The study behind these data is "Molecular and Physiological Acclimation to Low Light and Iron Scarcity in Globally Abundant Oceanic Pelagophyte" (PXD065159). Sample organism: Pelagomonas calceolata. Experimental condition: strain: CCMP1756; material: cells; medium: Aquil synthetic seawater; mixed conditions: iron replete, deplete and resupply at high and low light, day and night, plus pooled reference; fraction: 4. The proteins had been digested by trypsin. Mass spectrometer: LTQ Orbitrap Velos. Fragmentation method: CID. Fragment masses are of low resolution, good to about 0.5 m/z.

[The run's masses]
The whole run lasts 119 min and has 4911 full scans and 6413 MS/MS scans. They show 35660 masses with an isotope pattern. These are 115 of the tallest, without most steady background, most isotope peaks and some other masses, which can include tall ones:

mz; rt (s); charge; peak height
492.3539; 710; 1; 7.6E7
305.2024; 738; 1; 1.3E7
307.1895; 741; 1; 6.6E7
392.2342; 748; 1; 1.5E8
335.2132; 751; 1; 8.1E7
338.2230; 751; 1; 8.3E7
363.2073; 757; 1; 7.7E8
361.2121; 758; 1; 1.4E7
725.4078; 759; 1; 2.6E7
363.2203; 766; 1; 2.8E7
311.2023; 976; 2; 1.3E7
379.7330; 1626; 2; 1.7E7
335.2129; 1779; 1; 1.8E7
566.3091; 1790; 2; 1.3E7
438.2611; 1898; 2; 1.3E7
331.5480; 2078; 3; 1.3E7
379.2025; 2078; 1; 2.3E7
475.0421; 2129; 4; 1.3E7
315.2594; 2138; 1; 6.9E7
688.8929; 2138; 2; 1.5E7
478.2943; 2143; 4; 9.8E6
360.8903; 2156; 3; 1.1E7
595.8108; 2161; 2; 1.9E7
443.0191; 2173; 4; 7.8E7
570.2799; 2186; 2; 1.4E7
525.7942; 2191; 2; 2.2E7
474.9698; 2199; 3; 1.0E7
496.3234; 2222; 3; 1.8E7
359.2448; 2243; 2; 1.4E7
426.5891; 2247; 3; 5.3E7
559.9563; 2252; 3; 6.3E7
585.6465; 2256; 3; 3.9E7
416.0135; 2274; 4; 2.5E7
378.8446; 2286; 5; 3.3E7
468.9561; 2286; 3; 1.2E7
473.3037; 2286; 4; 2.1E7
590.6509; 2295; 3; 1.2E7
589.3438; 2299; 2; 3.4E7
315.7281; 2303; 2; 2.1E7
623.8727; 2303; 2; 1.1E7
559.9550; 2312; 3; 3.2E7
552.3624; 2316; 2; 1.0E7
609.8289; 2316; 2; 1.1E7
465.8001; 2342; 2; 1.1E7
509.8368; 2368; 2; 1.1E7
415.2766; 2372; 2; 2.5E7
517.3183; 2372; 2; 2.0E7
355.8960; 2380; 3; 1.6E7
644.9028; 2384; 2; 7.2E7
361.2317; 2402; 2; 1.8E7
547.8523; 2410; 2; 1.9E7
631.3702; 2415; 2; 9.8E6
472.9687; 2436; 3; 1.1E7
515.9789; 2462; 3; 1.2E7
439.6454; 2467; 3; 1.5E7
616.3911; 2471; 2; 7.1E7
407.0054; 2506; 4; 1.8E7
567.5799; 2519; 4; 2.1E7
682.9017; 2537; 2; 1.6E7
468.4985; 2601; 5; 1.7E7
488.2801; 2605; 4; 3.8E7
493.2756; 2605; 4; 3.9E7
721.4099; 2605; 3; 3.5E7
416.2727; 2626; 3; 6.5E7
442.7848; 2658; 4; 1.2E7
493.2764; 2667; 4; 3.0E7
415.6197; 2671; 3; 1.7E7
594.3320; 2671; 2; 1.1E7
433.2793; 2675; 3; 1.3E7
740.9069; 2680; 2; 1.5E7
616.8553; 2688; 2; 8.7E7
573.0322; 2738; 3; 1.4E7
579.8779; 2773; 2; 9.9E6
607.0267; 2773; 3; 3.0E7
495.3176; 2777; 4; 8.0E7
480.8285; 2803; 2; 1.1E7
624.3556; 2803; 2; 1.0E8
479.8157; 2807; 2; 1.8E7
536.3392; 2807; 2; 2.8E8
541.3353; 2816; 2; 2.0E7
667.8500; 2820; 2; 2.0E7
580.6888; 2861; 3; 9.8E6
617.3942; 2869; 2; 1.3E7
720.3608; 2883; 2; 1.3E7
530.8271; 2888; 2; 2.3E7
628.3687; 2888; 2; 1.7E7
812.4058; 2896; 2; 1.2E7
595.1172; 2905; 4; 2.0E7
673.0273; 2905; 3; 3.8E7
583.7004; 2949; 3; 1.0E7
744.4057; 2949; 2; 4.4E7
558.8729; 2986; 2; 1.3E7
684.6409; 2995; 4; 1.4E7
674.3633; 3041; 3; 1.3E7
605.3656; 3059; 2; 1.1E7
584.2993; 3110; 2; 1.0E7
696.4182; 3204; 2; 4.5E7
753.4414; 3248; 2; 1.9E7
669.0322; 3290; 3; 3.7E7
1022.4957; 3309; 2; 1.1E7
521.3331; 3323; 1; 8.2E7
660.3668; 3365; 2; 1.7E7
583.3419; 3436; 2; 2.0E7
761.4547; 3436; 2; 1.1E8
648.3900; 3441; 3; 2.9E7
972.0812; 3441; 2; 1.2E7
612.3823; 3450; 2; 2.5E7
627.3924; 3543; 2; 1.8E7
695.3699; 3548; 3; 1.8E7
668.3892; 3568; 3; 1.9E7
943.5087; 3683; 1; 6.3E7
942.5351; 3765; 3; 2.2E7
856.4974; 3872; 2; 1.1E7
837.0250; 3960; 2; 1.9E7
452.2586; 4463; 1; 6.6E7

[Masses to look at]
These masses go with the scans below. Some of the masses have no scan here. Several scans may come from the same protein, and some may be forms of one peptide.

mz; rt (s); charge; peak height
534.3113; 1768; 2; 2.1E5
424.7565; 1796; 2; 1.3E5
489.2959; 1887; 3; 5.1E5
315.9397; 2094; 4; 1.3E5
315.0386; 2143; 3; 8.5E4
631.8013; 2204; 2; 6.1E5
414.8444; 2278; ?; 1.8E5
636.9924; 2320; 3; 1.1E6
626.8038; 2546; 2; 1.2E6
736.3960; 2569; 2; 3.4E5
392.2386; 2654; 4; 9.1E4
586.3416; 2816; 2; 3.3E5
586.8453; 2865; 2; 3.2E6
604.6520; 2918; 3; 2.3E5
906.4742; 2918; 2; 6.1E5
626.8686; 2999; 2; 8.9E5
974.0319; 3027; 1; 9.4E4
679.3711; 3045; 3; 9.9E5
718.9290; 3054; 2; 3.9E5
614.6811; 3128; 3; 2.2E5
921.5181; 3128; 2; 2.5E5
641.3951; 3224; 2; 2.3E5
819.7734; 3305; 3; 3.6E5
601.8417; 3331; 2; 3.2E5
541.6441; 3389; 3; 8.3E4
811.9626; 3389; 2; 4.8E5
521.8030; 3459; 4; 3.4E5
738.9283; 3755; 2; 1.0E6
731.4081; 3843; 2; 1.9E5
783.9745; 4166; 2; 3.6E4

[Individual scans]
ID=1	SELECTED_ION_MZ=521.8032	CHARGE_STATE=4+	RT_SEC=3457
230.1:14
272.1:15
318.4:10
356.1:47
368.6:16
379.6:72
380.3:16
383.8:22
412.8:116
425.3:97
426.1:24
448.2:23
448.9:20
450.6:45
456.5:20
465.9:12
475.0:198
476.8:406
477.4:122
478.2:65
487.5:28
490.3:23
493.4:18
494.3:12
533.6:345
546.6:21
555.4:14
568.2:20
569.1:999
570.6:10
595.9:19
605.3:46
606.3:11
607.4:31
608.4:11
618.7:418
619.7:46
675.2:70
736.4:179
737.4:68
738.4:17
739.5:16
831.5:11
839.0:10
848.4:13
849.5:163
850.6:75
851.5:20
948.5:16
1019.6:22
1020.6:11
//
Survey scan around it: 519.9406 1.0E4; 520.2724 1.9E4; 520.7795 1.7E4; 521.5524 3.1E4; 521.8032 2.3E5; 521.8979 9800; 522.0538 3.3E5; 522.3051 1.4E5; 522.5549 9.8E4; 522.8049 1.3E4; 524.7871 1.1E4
Peaks accounted for: y7+++ = 356.1, y8+++ = 379.6, y4++ = 383.8, y9+++ = 412.8, b5++ = 425.3, y5++ = 448.2, b6++ = 475.0, y6++ = 476.8, y7++ = 533.6, y8++ = 569.1, b3+ = 607.4, b3+ M+1 = 608.4, y9++ = 618.7, y10++ = 675.2, b4+ = 736.4, b4+ M+1 = 737.4, b5+ = 849.5, b5+ M+1 = 850.6, b7+ = 1019.6, b7+ M+1 = 1020.6
Best candidate: (+229.16)-TFEELVALGEK(+229.16)HPR (0.99)
From: Ribosomal protein/NADH dehydrogenase domain-containing protein (PECAL_5P18000, A0A8J2SZQ3)

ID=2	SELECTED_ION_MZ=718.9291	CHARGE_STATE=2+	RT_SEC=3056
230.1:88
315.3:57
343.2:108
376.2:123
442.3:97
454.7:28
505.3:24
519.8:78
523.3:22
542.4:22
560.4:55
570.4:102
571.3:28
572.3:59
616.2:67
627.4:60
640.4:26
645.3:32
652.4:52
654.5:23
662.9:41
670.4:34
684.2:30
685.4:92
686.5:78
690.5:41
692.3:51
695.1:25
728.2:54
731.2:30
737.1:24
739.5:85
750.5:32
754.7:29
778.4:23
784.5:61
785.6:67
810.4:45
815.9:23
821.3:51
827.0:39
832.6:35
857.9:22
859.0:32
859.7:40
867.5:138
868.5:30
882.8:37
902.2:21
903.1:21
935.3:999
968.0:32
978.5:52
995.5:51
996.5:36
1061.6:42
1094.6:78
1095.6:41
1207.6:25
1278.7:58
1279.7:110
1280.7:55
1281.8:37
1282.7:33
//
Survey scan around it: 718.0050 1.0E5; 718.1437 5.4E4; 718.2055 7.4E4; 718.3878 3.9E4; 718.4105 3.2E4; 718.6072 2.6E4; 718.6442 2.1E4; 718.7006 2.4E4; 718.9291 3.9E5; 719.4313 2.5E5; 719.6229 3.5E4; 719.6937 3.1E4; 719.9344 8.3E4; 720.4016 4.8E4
Peaks accounted for: a1+ = 315.3, b1+ = 343.2, y1+ = 376.2, b2+ = 442.3, y2+ = 505.3, a3+ = 542.4, b3+ = 570.4, b3+ M+1 = 571.3, b4+ = 627.4, y3+ = 652.4, a5+ = 670.4, y4+ = 739.5, b6+ = 785.6, y5+ = 810.4, y6+ = 867.5, y6+ M+1 = 868.5, y7-NH3+ = 978.5, y7+ = 995.5, y7+ M+1 = 996.5, b8+ = 1061.6, y8+ = 1094.6, y8+ M+1 = 1095.6
Best candidate: (+229.16)-LVQGASFEK(+229.16) (0.99)
From: Sulfotransferase domain-containing protein (PCAL00307_LOCUS19608, A0A7S4EC63)

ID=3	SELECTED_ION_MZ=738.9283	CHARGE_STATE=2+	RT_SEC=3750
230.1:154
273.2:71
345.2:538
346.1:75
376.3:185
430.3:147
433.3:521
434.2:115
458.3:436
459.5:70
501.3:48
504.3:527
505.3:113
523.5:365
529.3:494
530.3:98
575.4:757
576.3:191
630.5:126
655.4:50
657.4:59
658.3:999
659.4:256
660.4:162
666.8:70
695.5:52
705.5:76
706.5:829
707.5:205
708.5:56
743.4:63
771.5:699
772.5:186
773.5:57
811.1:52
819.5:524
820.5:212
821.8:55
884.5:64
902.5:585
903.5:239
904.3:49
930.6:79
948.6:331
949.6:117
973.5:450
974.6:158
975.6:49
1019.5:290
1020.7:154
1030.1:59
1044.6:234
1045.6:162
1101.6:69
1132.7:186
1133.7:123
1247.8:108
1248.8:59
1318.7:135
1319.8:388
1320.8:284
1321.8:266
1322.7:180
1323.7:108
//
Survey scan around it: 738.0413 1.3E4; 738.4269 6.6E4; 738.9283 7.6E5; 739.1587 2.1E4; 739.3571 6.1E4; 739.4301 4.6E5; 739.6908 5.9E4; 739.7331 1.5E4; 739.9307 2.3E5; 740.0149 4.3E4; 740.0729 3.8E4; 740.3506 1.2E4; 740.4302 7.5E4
Peaks accounted for: b1+ = 345.2, y1+ = 376.3, a2+ = 430.3, y2+ = 433.3, y2+ M+1 = 434.2, b2+ = 458.3, b2+ M+1 = 459.5, a3+ = 501.3, y3+ = 504.3, y3+ M+1 = 505.3, b3+ = 529.3, b3+ M+1 = 530.3, y4+ = 575.4, y4+ M+1 = 576.3, a4+ = 630.5, b4+ = 658.3, b4+ M+1 = 659.4, y5+ = 706.5, y5+ M+1 = 707.5, a5+ = 743.4, b5+ = 771.5, b5+ M+1 = 772.5, y6+ = 819.5, y6+ M+1 = 820.5, b6-H2O+ = 884.5, b6+ = 902.5, b6+ M+1 = 903.5, y7-H2O+ = 930.6, y7+ = 948.6, y7+ M+1 = 949.6, b7+ = 973.5, b7+ M+1 = 974.6, y8+ = 1019.5, y8+ M+1 = 1020.7, b8+ = 1044.6, b8+ M+1 = 1045.6, b9+ = 1101.6, y9+ = 1132.7, y9+ M+1 = 1133.7
Best candidate: (+229.16)-DLAELMAAGK(+229.16) (0.99)
From: 60S acidic ribosomal protein P2 (PCAL00307_LOCUS11878, A0A6S8V2J5)

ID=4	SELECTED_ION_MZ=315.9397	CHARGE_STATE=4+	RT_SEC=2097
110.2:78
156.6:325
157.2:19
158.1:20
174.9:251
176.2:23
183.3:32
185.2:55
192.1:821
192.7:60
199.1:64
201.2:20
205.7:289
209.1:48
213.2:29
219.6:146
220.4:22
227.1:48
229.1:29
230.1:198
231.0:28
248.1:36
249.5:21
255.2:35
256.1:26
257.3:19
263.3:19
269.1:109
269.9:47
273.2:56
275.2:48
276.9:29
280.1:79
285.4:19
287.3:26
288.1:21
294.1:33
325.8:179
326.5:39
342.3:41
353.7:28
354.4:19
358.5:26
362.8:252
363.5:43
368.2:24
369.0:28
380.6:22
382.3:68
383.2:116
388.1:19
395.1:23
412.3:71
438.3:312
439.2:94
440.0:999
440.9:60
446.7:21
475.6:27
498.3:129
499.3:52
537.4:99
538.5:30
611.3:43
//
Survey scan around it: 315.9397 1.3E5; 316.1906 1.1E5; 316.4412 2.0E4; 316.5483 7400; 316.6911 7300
Peaks accounted for: y2++ = 156.6, y3++ = 192.1, b2++ = 219.6, b3++ = 269.1, a1+ = 273.2, b4++ = 325.8, y6++ = 362.8, b5++ = 382.3, y3+ = 383.2, y7++ = 412.3, b2+ = 438.3, b2+ M+1 = 439.2, b6++ = 440.0, y4+ = 498.3, y4+ M+1 = 499.3, b3+ = 537.4, b3+ M+1 = 538.5, y5+ = 611.3
Best candidate: (+229.16)-AHVLLDAHR (0.99)
From: Adenylosuccinate synthetase (PECAL_5P10200, A0A8J2SPK4)

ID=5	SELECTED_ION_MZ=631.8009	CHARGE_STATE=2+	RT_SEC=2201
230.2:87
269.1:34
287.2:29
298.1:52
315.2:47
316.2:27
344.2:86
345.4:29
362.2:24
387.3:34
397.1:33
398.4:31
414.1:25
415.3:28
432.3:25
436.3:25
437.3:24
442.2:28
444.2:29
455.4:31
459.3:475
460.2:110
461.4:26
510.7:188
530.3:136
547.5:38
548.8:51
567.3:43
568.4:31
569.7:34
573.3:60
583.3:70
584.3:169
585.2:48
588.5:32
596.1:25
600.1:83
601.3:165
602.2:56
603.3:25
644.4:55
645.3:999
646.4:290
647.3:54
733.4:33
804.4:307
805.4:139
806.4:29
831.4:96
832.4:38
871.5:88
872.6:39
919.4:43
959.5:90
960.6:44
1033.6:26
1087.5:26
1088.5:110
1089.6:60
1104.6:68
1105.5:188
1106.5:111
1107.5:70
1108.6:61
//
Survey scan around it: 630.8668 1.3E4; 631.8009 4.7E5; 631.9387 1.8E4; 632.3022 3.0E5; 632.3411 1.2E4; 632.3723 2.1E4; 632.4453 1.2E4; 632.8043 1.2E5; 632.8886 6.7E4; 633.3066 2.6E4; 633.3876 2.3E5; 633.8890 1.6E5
Peaks accounted for: y2-NH3+ = 287.2, b1+ = 344.2, y3-NH3+ = 415.3, y3+ = 432.3, b2-NH3+ = 442.2, b2+ = 459.3, b3+ = 530.3, y4-NH3+ = 601.3, y4-NH3+ M+1 = 602.2, b4+ = 645.3, b4+ M+1 = 646.4, y5+ = 733.4, y6+ = 804.4, y6+ M+1 = 805.4, b5+ = 831.4, b5+ M+1 = 832.4, y7+ = 919.4, b6+ = 959.5, b6+ M+1 = 960.6, b7+ = 1088.5, b7+ M+1 = 1089.6
Best candidate: (+229.16)-NDADWQER (0.98)
From: Tectonic domain-containing protein (PECAL_6P09370, A0A8J2X759)

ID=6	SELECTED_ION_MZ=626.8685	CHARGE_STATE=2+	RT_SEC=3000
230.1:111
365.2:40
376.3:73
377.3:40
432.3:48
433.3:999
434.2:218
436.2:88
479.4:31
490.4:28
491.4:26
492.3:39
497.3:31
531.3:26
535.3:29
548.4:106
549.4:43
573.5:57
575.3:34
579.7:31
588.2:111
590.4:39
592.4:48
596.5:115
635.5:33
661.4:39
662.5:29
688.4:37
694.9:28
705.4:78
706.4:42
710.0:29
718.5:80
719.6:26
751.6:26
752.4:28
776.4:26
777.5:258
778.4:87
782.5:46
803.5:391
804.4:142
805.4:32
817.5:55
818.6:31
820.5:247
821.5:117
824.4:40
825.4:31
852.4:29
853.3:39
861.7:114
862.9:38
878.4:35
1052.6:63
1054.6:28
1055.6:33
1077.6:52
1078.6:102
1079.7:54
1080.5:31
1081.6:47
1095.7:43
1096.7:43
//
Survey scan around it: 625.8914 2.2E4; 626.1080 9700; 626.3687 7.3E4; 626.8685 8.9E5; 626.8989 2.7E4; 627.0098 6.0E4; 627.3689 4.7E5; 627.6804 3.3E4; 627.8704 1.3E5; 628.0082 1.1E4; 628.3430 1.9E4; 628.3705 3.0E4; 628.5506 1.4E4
Peaks accounted for: a1+ = 365.2, y1+ = 376.3, y2+ = 433.3, y2+ M+1 = 434.2, a2+ = 436.2, y3-NH3+ = 531.3, y3+ = 548.4, y3+ M+1 = 549.4, b3-NH3+ = 575.3, b3+ = 592.4, y4+ = 661.4, b4-NH3+ = 688.4, b4+ = 705.4, b4+ M+1 = 706.4, b5-NH3+ = 803.5, b5-NH3+ M+1 = 804.4, b5+ = 820.5, b5+ M+1 = 821.5
Best candidate: (+229.16)-YAQIDGK(+229.16) (0.35); something else (0.65)
From: RNA helicase (PECAL_2P18650, A0A8J2SBW0), if the peptide is right

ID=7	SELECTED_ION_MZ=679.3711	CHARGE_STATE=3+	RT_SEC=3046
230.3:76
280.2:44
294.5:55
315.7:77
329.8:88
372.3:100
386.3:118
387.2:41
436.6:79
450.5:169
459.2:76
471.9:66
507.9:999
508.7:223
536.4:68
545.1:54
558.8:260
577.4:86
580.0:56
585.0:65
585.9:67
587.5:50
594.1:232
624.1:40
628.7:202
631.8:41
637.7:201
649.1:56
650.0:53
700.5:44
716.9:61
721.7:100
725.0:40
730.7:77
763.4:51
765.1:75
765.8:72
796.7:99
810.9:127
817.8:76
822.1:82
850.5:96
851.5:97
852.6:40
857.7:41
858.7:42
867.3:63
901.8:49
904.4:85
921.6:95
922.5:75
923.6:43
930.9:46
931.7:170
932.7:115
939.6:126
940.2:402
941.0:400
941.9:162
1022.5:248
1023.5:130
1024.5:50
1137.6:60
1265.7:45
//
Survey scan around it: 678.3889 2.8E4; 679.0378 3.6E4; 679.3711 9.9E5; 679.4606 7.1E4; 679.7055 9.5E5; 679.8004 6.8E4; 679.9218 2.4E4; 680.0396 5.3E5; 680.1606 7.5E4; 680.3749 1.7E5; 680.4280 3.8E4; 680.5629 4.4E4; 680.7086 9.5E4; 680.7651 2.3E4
Peaks accounted for: b1++ = 294.5, b2++ = 329.8, b3++ = 386.3, b4++ = 450.5, b5++ = 507.9, b6++ = 558.8, y4+ = 577.4, b1+ = 587.5, b7++ = 594.1, b8-H2O++ = 628.7, b8++ = 637.7, b9-H2O++ = 721.7, b9++ = 730.7, y5+ = 763.4, y6+ = 850.5, b11++ = 867.3, y7+ = 921.6, b12++ = 931.7, y8+ = 1022.5, y8+ M+1 = 1023.5, y9+ = 1137.6, y10+ = 1265.7
Best candidate: (+229.16)-K(+229.16)ALQDTASWC(+57.02)LER (0.99)
From: Apple domain-containing protein (PCAL00307_LOCUS22635, A0A7S4A8E9)

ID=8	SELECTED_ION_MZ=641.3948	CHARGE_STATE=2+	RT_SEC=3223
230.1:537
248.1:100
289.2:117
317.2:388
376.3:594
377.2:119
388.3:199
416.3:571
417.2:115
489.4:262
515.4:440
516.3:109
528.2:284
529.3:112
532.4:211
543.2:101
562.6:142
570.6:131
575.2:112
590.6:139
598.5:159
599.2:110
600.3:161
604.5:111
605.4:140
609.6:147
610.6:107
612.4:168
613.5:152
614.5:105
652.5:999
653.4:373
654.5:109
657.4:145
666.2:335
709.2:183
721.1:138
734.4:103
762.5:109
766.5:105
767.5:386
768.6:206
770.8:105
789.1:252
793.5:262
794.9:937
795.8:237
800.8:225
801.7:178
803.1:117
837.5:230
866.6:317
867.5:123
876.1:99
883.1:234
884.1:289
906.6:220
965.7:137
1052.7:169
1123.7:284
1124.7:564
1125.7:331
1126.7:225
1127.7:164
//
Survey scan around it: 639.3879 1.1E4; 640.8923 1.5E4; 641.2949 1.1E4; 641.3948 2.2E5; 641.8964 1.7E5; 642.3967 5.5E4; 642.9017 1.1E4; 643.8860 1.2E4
Peaks accounted for: a1+ = 289.2, b1+ = 317.2, y1+ = 376.3, y1+ M+1 = 377.2, a2+ = 388.3, b2+ = 416.3, b2+ M+1 = 417.2, y2+ = 489.4, b3+ = 515.4, b3+ M+1 = 516.3, b4-H2O+ = 612.4, y3+ = 652.5, y3+ M+1 = 653.4, y4+ = 767.5, y4+ M+1 = 768.6, b5+ = 793.5, y5+ = 866.6, y5+ M+1 = 867.5, b6+ = 906.6, y6+ = 965.7
Best candidate: (+229.16)-SVVDYLK(+229.16) (0.95)
From: Pyruvate carboxylase (PCAL00307_LOCUS7066, A0A7S3ZRU9)

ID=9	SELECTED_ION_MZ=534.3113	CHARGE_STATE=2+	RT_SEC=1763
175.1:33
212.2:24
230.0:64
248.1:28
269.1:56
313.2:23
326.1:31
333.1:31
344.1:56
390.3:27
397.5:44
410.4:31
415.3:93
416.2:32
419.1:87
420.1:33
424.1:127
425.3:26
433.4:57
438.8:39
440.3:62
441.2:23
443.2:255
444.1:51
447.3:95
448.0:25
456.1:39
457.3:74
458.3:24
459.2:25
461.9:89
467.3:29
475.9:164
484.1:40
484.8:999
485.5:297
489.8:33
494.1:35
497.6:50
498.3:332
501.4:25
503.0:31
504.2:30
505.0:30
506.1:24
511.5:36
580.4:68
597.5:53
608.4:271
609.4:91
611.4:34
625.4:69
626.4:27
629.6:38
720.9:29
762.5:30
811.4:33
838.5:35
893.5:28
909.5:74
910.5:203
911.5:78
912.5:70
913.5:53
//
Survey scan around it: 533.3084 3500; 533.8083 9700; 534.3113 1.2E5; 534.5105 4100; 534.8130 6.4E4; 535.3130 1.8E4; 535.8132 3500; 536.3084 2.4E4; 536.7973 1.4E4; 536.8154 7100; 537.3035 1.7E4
Peaks accounted for: y2+ = 175.1, b7++ = 419.1, b2-NH3+ = 440.3, b2-NH3+ M+1 = 441.2, y6+ = 443.2, y6+ M+1 = 444.1, b8++ = 447.3, b2+ = 457.3, b2+ M+1 = 458.3, b9++ = 475.9, a4+ = 597.5, b4-NH3+ = 608.4, b4-NH3+ M+1 = 609.4, y8+ = 611.4, b4+ = 625.4, b4+ M+1 = 626.4, b6-NH3+ = 762.5, b8+ = 893.5
Best candidate: (+229.16)-ARPAPGGGGV (0.80); something else (0.20)
From: Uncharacterized protein (PCAL00307_LOCUS21693, A0A7S4A7I4), if the peptide is right

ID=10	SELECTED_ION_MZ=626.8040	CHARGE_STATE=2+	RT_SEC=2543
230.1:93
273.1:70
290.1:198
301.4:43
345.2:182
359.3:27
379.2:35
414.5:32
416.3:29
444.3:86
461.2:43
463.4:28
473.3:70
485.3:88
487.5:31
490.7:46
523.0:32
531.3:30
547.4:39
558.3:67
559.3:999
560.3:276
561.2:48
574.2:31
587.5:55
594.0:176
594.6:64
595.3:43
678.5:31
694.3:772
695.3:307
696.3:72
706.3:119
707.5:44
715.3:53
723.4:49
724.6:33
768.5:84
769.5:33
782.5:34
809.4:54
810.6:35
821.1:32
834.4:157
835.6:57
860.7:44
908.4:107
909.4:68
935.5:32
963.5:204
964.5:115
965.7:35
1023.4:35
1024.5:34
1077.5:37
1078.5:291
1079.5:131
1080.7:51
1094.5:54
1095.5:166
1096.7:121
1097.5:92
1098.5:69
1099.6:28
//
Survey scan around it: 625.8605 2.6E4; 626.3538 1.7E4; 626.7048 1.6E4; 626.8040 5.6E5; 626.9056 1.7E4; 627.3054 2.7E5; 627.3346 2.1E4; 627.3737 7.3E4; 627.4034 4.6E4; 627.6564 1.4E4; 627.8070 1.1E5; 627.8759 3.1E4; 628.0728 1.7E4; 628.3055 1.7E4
Peaks accounted for: y2-NH3+ = 273.1, y2+ = 290.1, b1+ = 345.2, a2+ = 416.3, b2+ = 444.3, a3+ = 531.3, y4+ = 547.4, b3+ = 559.3, b3+ M+1 = 560.3, y5+ = 694.3, y5+ M+1 = 695.3, b4+ = 706.3, b4+ M+1 = 707.5, y6+ = 809.4, b5+ = 834.4, b5+ M+1 = 835.6, y7+ = 908.4, y7+ M+1 = 909.4, b6+ = 963.5, b6+ M+1 = 964.5, b7+ = 1078.5, b7+ M+1 = 1079.5
Best candidate: (+229.16)-DVDFQEDR (0.99)
From: Inosine-5'-monophosphate dehydrogenase (PCAL00307_LOCUS10265, A0A7S3ZV33)

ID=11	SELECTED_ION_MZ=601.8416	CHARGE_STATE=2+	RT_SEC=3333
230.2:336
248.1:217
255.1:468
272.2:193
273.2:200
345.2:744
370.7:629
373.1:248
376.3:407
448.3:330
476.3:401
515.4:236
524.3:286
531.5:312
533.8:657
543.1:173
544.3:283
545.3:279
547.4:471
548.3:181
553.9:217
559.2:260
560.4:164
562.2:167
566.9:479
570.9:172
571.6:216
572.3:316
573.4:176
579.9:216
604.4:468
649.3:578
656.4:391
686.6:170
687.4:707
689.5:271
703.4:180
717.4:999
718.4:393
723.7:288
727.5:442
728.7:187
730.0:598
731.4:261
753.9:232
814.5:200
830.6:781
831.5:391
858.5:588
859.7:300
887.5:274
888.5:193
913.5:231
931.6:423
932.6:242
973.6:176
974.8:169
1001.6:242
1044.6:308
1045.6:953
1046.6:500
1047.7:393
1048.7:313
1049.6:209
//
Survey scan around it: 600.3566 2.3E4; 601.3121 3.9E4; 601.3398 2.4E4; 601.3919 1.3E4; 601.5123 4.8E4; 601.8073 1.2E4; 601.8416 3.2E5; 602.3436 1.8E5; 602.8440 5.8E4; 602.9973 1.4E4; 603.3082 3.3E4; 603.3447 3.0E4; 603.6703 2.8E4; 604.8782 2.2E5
Peaks accounted for: y2+ = 272.2, b1+ = 345.2, a2+ = 448.3, b2+ = 476.3, b3+ = 547.4, b3+ M+1 = 548.3, b4+ = 604.4, y6+ = 656.4, a5+ = 689.5, b5+ = 717.4, b5+ M+1 = 718.4, y7+ = 727.5, y7+ M+1 = 728.7, b6+ = 830.6, b6+ M+1 = 831.5, y8+ = 858.5, y8+ M+1 = 859.7, b7-H2O+ = 913.5, b7+ = 931.6, b7+ M+1 = 932.6
Best candidate: (+229.16)-DMAGLLTPR (0.99)
From: Pyruvate carboxylase (PCAL00307_LOCUS7066, A0A7S3ZRU9)

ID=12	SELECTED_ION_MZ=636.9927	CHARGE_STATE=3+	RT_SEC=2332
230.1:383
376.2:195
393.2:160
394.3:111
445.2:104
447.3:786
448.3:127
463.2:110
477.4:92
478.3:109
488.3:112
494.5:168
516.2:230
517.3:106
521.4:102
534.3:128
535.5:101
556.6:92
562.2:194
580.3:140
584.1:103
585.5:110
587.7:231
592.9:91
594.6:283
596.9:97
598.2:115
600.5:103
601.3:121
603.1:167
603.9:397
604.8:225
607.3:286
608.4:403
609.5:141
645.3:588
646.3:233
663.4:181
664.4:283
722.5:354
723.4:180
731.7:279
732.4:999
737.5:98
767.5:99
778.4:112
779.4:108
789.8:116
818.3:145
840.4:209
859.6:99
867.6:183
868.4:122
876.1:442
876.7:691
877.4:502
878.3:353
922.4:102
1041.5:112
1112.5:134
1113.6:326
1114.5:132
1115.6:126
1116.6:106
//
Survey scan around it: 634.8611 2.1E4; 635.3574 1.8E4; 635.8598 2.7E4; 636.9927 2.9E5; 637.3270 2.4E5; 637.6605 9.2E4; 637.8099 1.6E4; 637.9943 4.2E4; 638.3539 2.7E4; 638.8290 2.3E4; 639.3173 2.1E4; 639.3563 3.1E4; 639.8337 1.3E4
Peaks accounted for: y1+ = 376.2, b2+ = 445.2, y2+ = 447.3, y2+ M+1 = 448.3, a3+ = 488.3, b6++ = 494.5, b3+ = 516.2, b3+ M+1 = 517.3, y3+ = 562.2, b8++ = 594.6, b4+ = 645.3, b4+ M+1 = 646.3, y4+ = 722.5, y4+ M+1 = 723.4, b10++ = 731.7, b11++ = 767.5, y11++ = 789.8, y6+ = 922.4
Best candidate: (+229.16)-TNAEWRAEC(+57.02)DAK(+229.16) (0.99)
From: Uncharacterized protein (PCAL00307_LOCUS20388, A0A7S4A622)

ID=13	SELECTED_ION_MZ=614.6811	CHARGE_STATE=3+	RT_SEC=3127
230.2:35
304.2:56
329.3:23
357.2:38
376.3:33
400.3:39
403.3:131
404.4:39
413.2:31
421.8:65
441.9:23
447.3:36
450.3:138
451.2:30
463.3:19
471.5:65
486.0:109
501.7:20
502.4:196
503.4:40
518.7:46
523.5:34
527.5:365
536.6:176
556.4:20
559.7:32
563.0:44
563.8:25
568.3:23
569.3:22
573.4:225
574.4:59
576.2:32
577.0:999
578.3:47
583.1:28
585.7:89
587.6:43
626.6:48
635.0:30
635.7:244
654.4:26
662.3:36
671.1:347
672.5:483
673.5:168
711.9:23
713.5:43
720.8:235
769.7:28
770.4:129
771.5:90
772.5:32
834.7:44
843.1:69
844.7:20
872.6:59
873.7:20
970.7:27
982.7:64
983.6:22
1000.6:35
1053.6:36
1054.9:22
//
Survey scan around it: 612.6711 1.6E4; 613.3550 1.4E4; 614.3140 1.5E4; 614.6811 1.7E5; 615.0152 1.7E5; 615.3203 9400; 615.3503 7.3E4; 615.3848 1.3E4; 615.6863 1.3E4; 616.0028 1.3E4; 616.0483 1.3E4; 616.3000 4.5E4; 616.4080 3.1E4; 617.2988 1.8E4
Peaks accounted for: y2+ = 304.2, b1+ = 329.3, b2+ = 400.3, y3+ = 403.3, y3+ M+1 = 404.4, b7++ = 450.3, b3+ = 471.5, b8++ = 486.0, y4+ = 502.4, y4+ M+1 = 503.4, b9-H2O++ = 527.5, b9++ = 536.6, y5+ = 573.4, y5+ M+1 = 574.4, b10-H2O++ = 577.0, b11++ = 635.7, b12++ = 671.1, y6+ = 672.5, y6+ M+1 = 673.5, b5+ = 713.5, b13++ = 720.8, b14++ = 770.4, y7+ = 771.5, y7+ M+1 = 772.5, y8+ = 872.6, y8+ M+1 = 873.7, b8+ = 970.7, y10-H2O+ = 982.7, y10+ = 1000.6, b9-H2O+ = 1053.6
Best candidate: (+229.16)-VAANQEGATVVAVVER (0.99)
From: phosphoenolpyruvate carboxylase (PCAL00307_LOCUS21760, A0A7S4A8A7)

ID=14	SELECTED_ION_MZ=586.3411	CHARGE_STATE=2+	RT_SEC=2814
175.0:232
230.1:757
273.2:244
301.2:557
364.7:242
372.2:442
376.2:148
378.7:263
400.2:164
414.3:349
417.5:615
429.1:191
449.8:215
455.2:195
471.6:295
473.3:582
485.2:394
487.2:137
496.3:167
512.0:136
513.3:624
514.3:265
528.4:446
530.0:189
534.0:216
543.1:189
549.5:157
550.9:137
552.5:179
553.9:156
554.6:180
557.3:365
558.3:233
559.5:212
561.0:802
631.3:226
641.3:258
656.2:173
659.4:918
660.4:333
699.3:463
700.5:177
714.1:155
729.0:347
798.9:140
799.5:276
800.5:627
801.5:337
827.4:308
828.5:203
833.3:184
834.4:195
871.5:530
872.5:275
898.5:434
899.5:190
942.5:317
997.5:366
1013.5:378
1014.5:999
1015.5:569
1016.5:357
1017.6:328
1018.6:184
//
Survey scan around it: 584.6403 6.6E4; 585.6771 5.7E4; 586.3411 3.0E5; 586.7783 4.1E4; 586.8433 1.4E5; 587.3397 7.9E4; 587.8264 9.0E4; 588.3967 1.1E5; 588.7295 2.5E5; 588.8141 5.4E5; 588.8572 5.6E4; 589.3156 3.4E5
Peaks accounted for: y1+ = 175.0, a1+ = 273.2, b1+ = 301.2, b2+ = 372.2, b3-H2O+ = 455.2, b3+ = 473.3, y5-NH3+ = 496.3, y5+ = 513.3, y5+ M+1 = 514.3, a4+ = 631.3, b4-H2O+ = 641.3, b4+ = 659.4, b4+ M+1 = 660.4, y6+ = 699.3, y7+ = 800.5, y7+ M+1 = 801.5, b6+ = 827.4, b6+ M+1 = 828.5, y8+ = 871.5, y8+ M+1 = 872.5, b7+ = 898.5, b7+ M+1 = 899.5, b8+ = 997.5
Best candidate: (+229.16)-AATWPAAVR (0.99)
From: Pyruvate carboxylase (PCAL00307_LOCUS7066, A0A7S3ZRU9)

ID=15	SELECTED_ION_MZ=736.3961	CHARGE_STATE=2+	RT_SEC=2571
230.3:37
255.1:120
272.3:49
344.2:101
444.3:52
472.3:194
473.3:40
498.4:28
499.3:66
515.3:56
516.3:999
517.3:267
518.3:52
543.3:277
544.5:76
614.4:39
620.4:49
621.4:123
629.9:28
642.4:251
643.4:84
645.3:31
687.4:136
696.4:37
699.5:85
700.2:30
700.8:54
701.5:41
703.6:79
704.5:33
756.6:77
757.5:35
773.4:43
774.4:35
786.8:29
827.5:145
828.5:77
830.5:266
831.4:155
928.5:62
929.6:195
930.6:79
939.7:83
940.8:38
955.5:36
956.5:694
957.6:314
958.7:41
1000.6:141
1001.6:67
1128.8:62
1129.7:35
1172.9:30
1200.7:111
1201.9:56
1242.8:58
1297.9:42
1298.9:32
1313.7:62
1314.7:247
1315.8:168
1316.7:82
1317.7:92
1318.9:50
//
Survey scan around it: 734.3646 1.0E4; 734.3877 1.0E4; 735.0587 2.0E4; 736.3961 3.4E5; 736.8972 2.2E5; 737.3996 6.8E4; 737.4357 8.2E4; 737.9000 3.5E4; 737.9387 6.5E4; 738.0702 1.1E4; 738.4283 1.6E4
Peaks accounted for: y2-NH3+ = 255.1, y2+ = 272.3, b1+ = 344.2, a2+ = 444.3, b2+ = 472.3, b2+ M+1 = 473.3, y4-H2O+ = 498.4, y4-NH3+ = 499.3, a3+ = 515.3, y4+ = 516.3, y4+ M+1 = 517.3, b3+ = 543.3, b3+ M+1 = 544.5, a4+ = 614.4, b4+ = 642.4, b4+ M+1 = 643.4, y5+ = 645.3, b5+ = 699.5, y7+ = 773.4, b7+ = 827.5, b7+ M+1 = 828.5, y8+ = 830.5, y8+ M+1 = 831.4, a8+ = 928.5, y9+ = 929.6, y9+ M+1 = 930.6, b8+ = 956.5, b8+ M+1 = 957.6, y10+ = 1000.6, y10+ M+1 = 1001.6, b10+ = 1200.7
Best candidate: (+229.16)-NQAVGGAEPFPR (0.99)
From: Uncharacterized protein (PCAL00307_LOCUS6280, A0A7S3ZR32)

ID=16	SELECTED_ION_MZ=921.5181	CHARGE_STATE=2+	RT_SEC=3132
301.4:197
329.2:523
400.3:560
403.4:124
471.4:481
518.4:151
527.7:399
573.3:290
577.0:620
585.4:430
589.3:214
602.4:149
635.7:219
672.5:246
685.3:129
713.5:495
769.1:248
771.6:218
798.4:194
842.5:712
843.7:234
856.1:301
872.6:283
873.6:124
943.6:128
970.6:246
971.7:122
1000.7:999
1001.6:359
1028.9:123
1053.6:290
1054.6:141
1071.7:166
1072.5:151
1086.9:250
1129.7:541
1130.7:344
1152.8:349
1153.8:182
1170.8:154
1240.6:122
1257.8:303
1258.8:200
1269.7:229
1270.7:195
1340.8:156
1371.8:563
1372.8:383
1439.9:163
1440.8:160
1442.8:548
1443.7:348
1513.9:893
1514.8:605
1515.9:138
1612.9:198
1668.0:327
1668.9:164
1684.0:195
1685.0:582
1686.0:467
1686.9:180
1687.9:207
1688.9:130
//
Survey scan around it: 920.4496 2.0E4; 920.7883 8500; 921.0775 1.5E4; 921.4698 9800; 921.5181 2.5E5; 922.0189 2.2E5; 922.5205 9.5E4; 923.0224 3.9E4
Same neutral mass as scan 13, in a different charge state and at about the same time. Shared peaks include that scan's b5+, b8+, y3+, y5+, y6+, y7+, y8+ and y10+.
Peaks accounted for: a1+ = 301.4, b1+ = 329.2, b2+ = 400.3, y3+ = 403.4, b3+ = 471.4, y5+ = 573.3, b4+ = 585.4, y6+ = 672.5, b5+ = 713.5, y7+ = 771.6, b6+ = 842.5, b6+ M+1 = 843.7, y8+ = 872.6, y8+ M+1 = 873.6, y9+ = 943.6, b8+ = 970.6, b8+ M+1 = 971.7, y10+ = 1000.7, y10+ M+1 = 1001.6, b9-H2O+ = 1053.6, b9-H2O+ M+1 = 1054.6, b9+ = 1071.7, y11+ = 1129.7, y11+ M+1 = 1130.7, b10+ = 1170.8, y12-NH3+ = 1240.6, y12+ = 1257.8, y12+ M+1 = 1258.8, b11+ = 1269.7, b11+ M+1 = 1270.7, b12+ = 1340.8, y13+ = 1371.8, y13+ M+1 = 1372.8, b13+ = 1439.9, b13+ M+1 = 1440.8, y14+ = 1442.8, y14+ M+1 = 1443.7, y15+ = 1513.9, y15+ M+1 = 1514.8, b15+ = 1668.0, b15+ M+1 = 1668.9
Best candidate: (+229.16)-VAANQEGATVVAVVER (0.99)
From: phosphoenolpyruvate carboxylase (PCAL00307_LOCUS21760, A0A7S4A8A7)

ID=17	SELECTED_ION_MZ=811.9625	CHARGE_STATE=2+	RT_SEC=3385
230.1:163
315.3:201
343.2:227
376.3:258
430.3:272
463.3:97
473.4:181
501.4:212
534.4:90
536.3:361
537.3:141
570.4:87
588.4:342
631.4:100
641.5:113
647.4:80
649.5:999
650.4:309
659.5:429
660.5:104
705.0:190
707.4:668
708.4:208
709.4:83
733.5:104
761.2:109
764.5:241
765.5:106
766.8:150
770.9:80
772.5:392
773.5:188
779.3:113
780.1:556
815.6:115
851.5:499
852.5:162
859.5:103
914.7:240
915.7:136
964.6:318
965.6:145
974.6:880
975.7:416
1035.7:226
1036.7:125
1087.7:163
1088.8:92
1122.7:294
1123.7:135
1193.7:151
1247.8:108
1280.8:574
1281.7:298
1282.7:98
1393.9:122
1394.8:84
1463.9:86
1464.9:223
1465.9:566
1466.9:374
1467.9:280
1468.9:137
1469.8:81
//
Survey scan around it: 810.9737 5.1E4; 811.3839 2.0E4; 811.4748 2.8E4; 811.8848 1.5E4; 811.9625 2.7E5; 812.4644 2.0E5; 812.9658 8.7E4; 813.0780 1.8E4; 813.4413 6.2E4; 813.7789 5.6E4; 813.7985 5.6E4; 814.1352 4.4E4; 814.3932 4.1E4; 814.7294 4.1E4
Peaks accounted for: a1+ = 315.3, b1+ = 343.2, y1+ = 376.3, b2+ = 430.3, a3+ = 473.4, b3+ = 501.4, y2+ = 536.3, y2+ M+1 = 537.3, b4-H2O+ = 570.4, b4+ = 588.4, y3-H2O+ or a5+ = 631.4, b5-H2O+ = 641.5, y3+ = 649.5, y3+ M+1 = 650.4, b5+ = 659.5, b5+ M+1 = 660.5, y4+ = 764.5, y4+ M+1 = 765.5, b6+ = 772.5, b6+ M+1 = 773.5, y5+ = 851.5, y5+ M+1 = 852.5, b7+ = 859.5, y6+ = 964.6, y6+ M+1 = 965.6, b8+ = 974.6, b8+ M+1 = 975.7, y7+ = 1035.7, y7+ M+1 = 1036.7, b9+ = 1087.7, b9+ M+1 = 1088.8, y8+ = 1122.7, y8+ M+1 = 1123.7, y9+ = 1193.7, b10+ = 1247.8, y10+ = 1280.8, y10+ M+1 = 1281.7
Best candidate: (+229.16)-ISASALSDIC(+57.02)K(+229.16) (0.99)
From: Sperm-associated antigen 6 (PECAL_5P09470, A0A8J2ST48)

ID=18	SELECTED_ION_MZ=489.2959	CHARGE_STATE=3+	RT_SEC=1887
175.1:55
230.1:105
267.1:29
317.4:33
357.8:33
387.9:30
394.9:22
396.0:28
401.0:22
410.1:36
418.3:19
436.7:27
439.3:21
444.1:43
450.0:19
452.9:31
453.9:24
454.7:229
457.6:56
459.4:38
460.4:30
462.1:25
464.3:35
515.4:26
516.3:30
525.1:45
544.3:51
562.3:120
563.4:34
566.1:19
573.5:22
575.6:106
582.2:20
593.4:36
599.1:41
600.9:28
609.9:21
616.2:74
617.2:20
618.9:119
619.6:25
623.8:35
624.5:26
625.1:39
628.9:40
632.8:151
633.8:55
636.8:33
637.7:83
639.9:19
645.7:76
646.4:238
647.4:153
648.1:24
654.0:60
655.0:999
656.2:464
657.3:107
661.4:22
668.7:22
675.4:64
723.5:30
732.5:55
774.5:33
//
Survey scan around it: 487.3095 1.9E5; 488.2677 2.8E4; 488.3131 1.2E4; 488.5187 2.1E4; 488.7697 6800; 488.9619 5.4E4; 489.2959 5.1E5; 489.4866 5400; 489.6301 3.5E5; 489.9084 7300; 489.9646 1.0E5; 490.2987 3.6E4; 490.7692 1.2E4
Peaks accounted for: y1+ = 175.1, b2+ = 418.3, b4+ = 562.3, b4+ M+1 = 563.4, y9++ = 575.6, b9-H2O++ or b9-NH3++ = 637.7, b9++ = 646.4, b5+ = 675.4, b6+ = 732.5
Best candidate: (+229.16)-STGSLGTTK(+229.16)R (0.99)
From: Adenylosuccinate synthetase (PECAL_5P10200, A0A8J2SPK4)

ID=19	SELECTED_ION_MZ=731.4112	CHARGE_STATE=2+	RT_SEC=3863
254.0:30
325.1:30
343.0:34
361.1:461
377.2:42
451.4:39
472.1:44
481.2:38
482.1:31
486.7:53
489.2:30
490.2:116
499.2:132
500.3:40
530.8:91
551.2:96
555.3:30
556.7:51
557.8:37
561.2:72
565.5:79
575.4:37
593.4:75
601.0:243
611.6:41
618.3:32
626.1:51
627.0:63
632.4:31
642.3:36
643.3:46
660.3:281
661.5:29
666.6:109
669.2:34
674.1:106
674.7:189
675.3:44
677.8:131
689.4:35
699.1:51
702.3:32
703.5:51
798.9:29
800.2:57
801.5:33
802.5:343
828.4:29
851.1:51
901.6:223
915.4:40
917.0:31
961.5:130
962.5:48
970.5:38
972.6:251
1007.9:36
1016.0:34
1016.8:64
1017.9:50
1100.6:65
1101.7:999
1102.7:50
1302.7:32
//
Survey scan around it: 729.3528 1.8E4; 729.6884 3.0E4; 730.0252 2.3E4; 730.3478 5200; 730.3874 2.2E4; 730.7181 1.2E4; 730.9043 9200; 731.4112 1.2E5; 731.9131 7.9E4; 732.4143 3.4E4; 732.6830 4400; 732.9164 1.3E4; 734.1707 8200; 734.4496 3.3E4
Peaks accounted for: y4+ = 361.1, y5-H2O+ = 472.1, y5+ = 490.2, y6+ = 561.2, b3+ = 575.4, a4+ = 618.3, y7-H2O+ = 642.3, y7+ = 660.3, y7+ M+1 = 661.5, b5+ = 703.5, b6+ = 802.5, b7+ = 901.6, b8+ = 972.6, b9+ = 1101.7, b9+ M+1 = 1102.7
Best candidate: (+229.16)-VVFAGVVAEPSSA (0.99)
From: Serpin domain-containing protein (PCAL00307_LOCUS3311, A0A7S4E3B0)

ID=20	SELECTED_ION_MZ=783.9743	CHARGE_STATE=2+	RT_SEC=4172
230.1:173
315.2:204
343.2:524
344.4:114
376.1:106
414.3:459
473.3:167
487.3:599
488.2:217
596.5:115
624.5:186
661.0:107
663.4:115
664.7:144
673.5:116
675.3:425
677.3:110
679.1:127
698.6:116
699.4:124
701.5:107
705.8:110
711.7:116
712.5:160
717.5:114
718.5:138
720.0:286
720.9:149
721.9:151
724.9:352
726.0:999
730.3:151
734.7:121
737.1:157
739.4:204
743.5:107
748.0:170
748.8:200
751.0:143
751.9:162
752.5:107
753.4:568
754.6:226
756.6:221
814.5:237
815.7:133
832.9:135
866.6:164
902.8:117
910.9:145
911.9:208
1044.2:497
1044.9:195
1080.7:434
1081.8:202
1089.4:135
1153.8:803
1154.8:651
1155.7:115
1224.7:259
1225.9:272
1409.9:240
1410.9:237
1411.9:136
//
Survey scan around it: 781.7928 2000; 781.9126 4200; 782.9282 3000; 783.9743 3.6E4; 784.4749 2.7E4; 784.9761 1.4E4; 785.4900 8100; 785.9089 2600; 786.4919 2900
Peaks accounted for: a1+ = 315.2, b1+ = 343.2, b2+ = 414.3, y5+ = 487.3, y5+ M+1 = 488.2, b4+ = 624.5, y7+ = 701.5, b5+ = 753.4, b5+ M+1 = 754.6, y8+ = 814.5, b6+ = 866.6, b8+ = 1080.7, b8+ M+1 = 1081.8, y11+ = 1153.8, y11+ M+1 = 1154.8, y12+ = 1224.7
Best candidate: (+229.16)-LAPLELVDVAAAR (0.99)
From: Uncharacterized protein (PECAL_2P30650, A0A8J2SDI5)

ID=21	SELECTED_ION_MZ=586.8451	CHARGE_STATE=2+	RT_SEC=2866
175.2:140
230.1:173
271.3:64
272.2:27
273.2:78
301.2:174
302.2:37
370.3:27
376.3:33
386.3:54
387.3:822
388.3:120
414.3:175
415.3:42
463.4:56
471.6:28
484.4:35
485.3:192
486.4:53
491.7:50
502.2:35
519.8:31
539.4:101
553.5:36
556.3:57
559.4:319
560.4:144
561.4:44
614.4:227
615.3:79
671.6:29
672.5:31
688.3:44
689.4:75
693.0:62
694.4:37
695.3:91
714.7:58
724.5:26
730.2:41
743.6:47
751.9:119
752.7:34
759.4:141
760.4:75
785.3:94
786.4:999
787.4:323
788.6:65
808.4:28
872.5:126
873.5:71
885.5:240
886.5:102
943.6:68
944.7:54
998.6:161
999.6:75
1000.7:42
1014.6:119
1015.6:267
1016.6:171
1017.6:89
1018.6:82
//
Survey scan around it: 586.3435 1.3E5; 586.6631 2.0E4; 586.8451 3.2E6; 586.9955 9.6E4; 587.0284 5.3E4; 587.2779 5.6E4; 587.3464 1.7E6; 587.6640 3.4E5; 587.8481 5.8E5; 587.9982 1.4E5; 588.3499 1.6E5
Peaks accounted for: y1+ = 175.2, a1+ = 273.2, b1+ = 301.2, y3-NH3+ = 370.3, a2+ = 386.3, y3+ = 387.3, y3+ M+1 = 388.3, b2+ = 414.3, b2+ M+1 = 415.3, y4-H2O+ = 484.4, b3+ = 485.3, b3+ M+1 = 486.4, y5+ = 559.4, y5+ M+1 = 560.4, b4+ = 614.4, b4+ M+1 = 615.3, b5+ = 671.6, y6+ = 688.3, y7+ = 759.4, y7+ M+1 = 760.4, b6+ = 786.4, b6+ M+1 = 787.4, y8+ = 872.5, y8+ M+1 = 873.5, b7+ = 885.5, b7+ M+1 = 886.5, b8+ = 998.6, b8+ M+1 = 999.6
Best candidate: (+229.16)-ALAEGDVLR (0.99)
From: Sperm-associated antigen 6 (PECAL_5P09470, A0A8J2ST48)

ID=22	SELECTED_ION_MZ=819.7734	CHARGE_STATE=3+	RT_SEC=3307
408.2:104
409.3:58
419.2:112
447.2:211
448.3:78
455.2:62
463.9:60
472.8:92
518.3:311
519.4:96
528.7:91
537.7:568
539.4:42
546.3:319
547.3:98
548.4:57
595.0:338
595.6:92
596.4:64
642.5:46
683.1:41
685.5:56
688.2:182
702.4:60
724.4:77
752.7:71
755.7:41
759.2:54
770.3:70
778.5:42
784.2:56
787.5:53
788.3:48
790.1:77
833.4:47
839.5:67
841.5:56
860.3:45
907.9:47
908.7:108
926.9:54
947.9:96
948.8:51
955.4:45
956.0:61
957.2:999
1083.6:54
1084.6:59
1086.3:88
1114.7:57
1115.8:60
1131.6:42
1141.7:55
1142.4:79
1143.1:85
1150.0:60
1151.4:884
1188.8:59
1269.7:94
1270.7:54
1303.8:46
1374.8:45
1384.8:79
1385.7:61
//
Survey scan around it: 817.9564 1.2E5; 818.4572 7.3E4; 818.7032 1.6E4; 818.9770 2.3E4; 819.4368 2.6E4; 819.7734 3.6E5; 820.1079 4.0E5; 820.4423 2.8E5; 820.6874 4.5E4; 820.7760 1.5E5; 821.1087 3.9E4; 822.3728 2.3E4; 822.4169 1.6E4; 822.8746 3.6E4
Peaks accounted for: y5++ = 408.2, a2+ = 419.2, b2+ = 447.2, b2+ M+1 = 448.3, y6++ = 472.8, a3+ = 518.3, y7++ = 537.7, b3+ = 546.3, b3+ M+1 = 547.3, y8++ = 595.0, y4-NH3+ = 685.5, y10++ = 688.2, y4+ = 702.4, y11++ = 752.7, b6+ = 841.5, y15-H2O++ or y15-NH3++ = 947.9, b8+ = 1083.6, y17++ = 1086.3, b17++ = 1142.4, y8+ = 1188.8, b10+ = 1269.7, b10+ M+1 = 1270.7, y9+ = 1303.8, y10+ = 1374.8, b11+ = 1384.8, b11+ M+1 = 1385.7
Best candidate: (+229.16)-GC(+57.02)VPPTLEADDEELGK(+229.16)LR (0.99)
From: Adenylosuccinate synthetase (PECAL_5P10200, A0A8J2SPK4)

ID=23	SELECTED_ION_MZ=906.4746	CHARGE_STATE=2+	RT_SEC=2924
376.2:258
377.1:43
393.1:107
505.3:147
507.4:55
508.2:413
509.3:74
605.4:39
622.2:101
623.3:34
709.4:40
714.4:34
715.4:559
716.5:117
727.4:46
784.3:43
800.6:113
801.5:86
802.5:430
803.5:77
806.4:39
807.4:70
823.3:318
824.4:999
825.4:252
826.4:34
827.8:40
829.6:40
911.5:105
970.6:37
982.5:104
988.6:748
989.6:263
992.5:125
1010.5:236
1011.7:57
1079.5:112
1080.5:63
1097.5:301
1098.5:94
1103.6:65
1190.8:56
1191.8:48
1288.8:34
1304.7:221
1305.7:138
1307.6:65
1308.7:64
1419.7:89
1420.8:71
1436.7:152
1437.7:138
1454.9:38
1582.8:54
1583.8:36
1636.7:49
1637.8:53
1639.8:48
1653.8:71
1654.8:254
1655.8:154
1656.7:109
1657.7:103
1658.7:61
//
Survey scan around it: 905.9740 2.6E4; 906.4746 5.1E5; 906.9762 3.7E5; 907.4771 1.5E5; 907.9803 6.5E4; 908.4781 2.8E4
Peaks accounted for: y1+ = 376.2, y1+ M+1 = 377.1, b1+ = 393.1, y2+ = 505.3, b2+ = 508.2, b2+ M+1 = 509.3, b3+ = 622.2, b3+ M+1 = 623.3, b4+ = 709.4, y4+ = 715.4, y4+ M+1 = 716.5, y5+ = 802.5, y5+ M+1 = 803.5, b5-H2O+ = 806.4, b5-NH3+ = 807.4, b5+ = 824.4, b5+ M+1 = 825.4, b6+ = 911.5, y7-H2O+ = 970.6, a7+ = 982.5, y7+ = 988.6, y7+ M+1 = 989.6, b7-H2O+ = 992.5, b7+ = 1010.5, b7+ M+1 = 1011.7, b8-H2O+ = 1079.5, b8+ = 1097.5, b8+ M+1 = 1098.5, y8+ = 1103.6, y9+ = 1190.8, y9+ M+1 = 1191.8, y10+ = 1304.7, y10+ M+1 = 1305.7, b10+ = 1307.6, b10+ M+1 = 1308.7, y11+ = 1419.7, y11+ M+1 = 1420.8, b11+ = 1436.7, b11+ M+1 = 1437.7
Best candidate: (+229.16)-YDNSDSVSPLEK(+229.16) (0.99)
From: Apple domain-containing protein (PCAL00307_LOCUS22635, A0A7S4A8E9)

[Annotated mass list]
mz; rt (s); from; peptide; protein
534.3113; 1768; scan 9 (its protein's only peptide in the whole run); (+229.16)-ARPAPGGGGV (uncertain); Uncharacterized protein (A0A7S4A7I4), if the peptide is right (rests on one peptide)
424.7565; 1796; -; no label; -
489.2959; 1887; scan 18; (+229.16)-STGSLGTTK(+229.16)R; Adenylosuccinate synthetase (A0A8J2SPK4)
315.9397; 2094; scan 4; (+229.16)-AHVLLDAHR; Adenylosuccinate synthetase (A0A8J2SPK4)
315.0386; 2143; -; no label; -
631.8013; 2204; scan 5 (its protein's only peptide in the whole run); (+229.16)-NDADWQER; Tectonic domain-containing protein (A0A8J2X759) (rests on one peptide)
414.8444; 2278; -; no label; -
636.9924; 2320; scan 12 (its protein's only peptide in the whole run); (+229.16)-TNAEWRAEC(+57.02)DAK(+229.16); Uncharacterized protein (A0A7S4A622) (rests on one peptide)
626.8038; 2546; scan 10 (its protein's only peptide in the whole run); (+229.16)-DVDFQEDR; Inosine-5'-monophosphate dehydrogenase (A0A7S3ZV33) (rests on one peptide)
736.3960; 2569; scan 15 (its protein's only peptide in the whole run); (+229.16)-NQAVGGAEPFPR; Uncharacterized protein (A0A7S3ZR32) (rests on one peptide)
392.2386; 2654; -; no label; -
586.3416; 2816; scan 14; (+229.16)-AATWPAAVR; Pyruvate carboxylase (A0A7S3ZRU9)
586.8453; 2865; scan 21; (+229.16)-ALAEGDVLR; Sperm-associated antigen 6 (A0A8J2ST48)
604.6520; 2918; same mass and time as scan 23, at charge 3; (+229.16)-YDNSDSVSPLEK(+229.16); Apple domain-containing protein (A0A7S4A8E9)
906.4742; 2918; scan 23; (+229.16)-YDNSDSVSPLEK(+229.16); Apple domain-containing protein (A0A7S4A8E9)
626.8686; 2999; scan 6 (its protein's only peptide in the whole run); (+229.16)-YAQIDGK(+229.16) (only a guess); RNA helicase (A0A8J2SBW0), if the peptide is right (rests on one peptide)
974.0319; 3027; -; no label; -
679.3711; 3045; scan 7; (+229.16)-K(+229.16)ALQDTASWC(+57.02)LER; Apple domain-containing protein (A0A7S4A8E9)
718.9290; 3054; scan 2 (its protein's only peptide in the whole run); (+229.16)-LVQGASFEK(+229.16); Sulfotransferase domain-containing protein (A0A7S4EC63) (rests on one peptide)
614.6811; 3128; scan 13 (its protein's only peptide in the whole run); (+229.16)-VAANQEGATVVAVVER; phosphoenolpyruvate carboxylase (A0A7S4A8A7) (rests on one peptide)
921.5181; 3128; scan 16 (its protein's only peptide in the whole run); (+229.16)-VAANQEGATVVAVVER; phosphoenolpyruvate carboxylase (A0A7S4A8A7) (rests on one peptide)
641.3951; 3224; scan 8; (+229.16)-SVVDYLK(+229.16); Pyruvate carboxylase (A0A7S3ZRU9)
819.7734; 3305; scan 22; (+229.16)-GC(+57.02)VPPTLEADDEELGK(+229.16)LR; Adenylosuccinate synthetase (A0A8J2SPK4)
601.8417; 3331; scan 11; (+229.16)-DMAGLLTPR; Pyruvate carboxylase (A0A7S3ZRU9)
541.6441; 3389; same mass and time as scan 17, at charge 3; (+229.16)-ISASALSDIC(+57.02)K(+229.16); Sperm-associated antigen 6 (A0A8J2ST48)
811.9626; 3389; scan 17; (+229.16)-ISASALSDIC(+57.02)K(+229.16); Sperm-associated antigen 6 (A0A8J2ST48)
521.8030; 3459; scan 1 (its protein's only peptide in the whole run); (+229.16)-TFEELVALGEK(+229.16)HPR; Ribosomal protein/NADH dehydrogenase domain-containing protein (A0A8J2SZQ3) (rests on one peptide)
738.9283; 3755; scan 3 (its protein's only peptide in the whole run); (+229.16)-DLAELMAAGK(+229.16); 60S acidic ribosomal protein P2 (A0A6S8V2J5) (rests on one peptide)
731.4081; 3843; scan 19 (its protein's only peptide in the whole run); (+229.16)-VVFAGVVAEPSSA; Serpin domain-containing protein (A0A7S4E3B0) (rests on one peptide)
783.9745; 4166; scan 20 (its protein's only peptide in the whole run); (+229.16)-LAPLELVDVAAAR; Uncharacterized protein (A0A8J2SDI5) (rests on one peptide)

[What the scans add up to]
- Scans 4, 18 and 22: 3 peptides of Adenylosuccinate synthetase (PECAL_5P10200, A0A8J2SPK4). These scans cover residues 138-146, 160-169 and 213-230 of its 473 residues.
- Scans 7 and 23: 2 peptides of Apple domain-containing protein (PCAL00307_LOCUS22635, A0A7S4A8E9). These scans cover residues 40-51 and 53-65 of its 126 residues.
- Scans 8, 11 and 14: 3 peptides of Pyruvate carboxylase (PCAL00307_LOCUS7066, A0A7S3ZRU9). These scans cover residues 449-457, 773-781 and 969-975 of its 1219 residues.
- Scans 17 and 21: 2 peptides of Sperm-associated antigen 6 (PECAL_5P09470, A0A8J2ST48). These scans cover residues 186-196 and 373-381 of its 508 residues.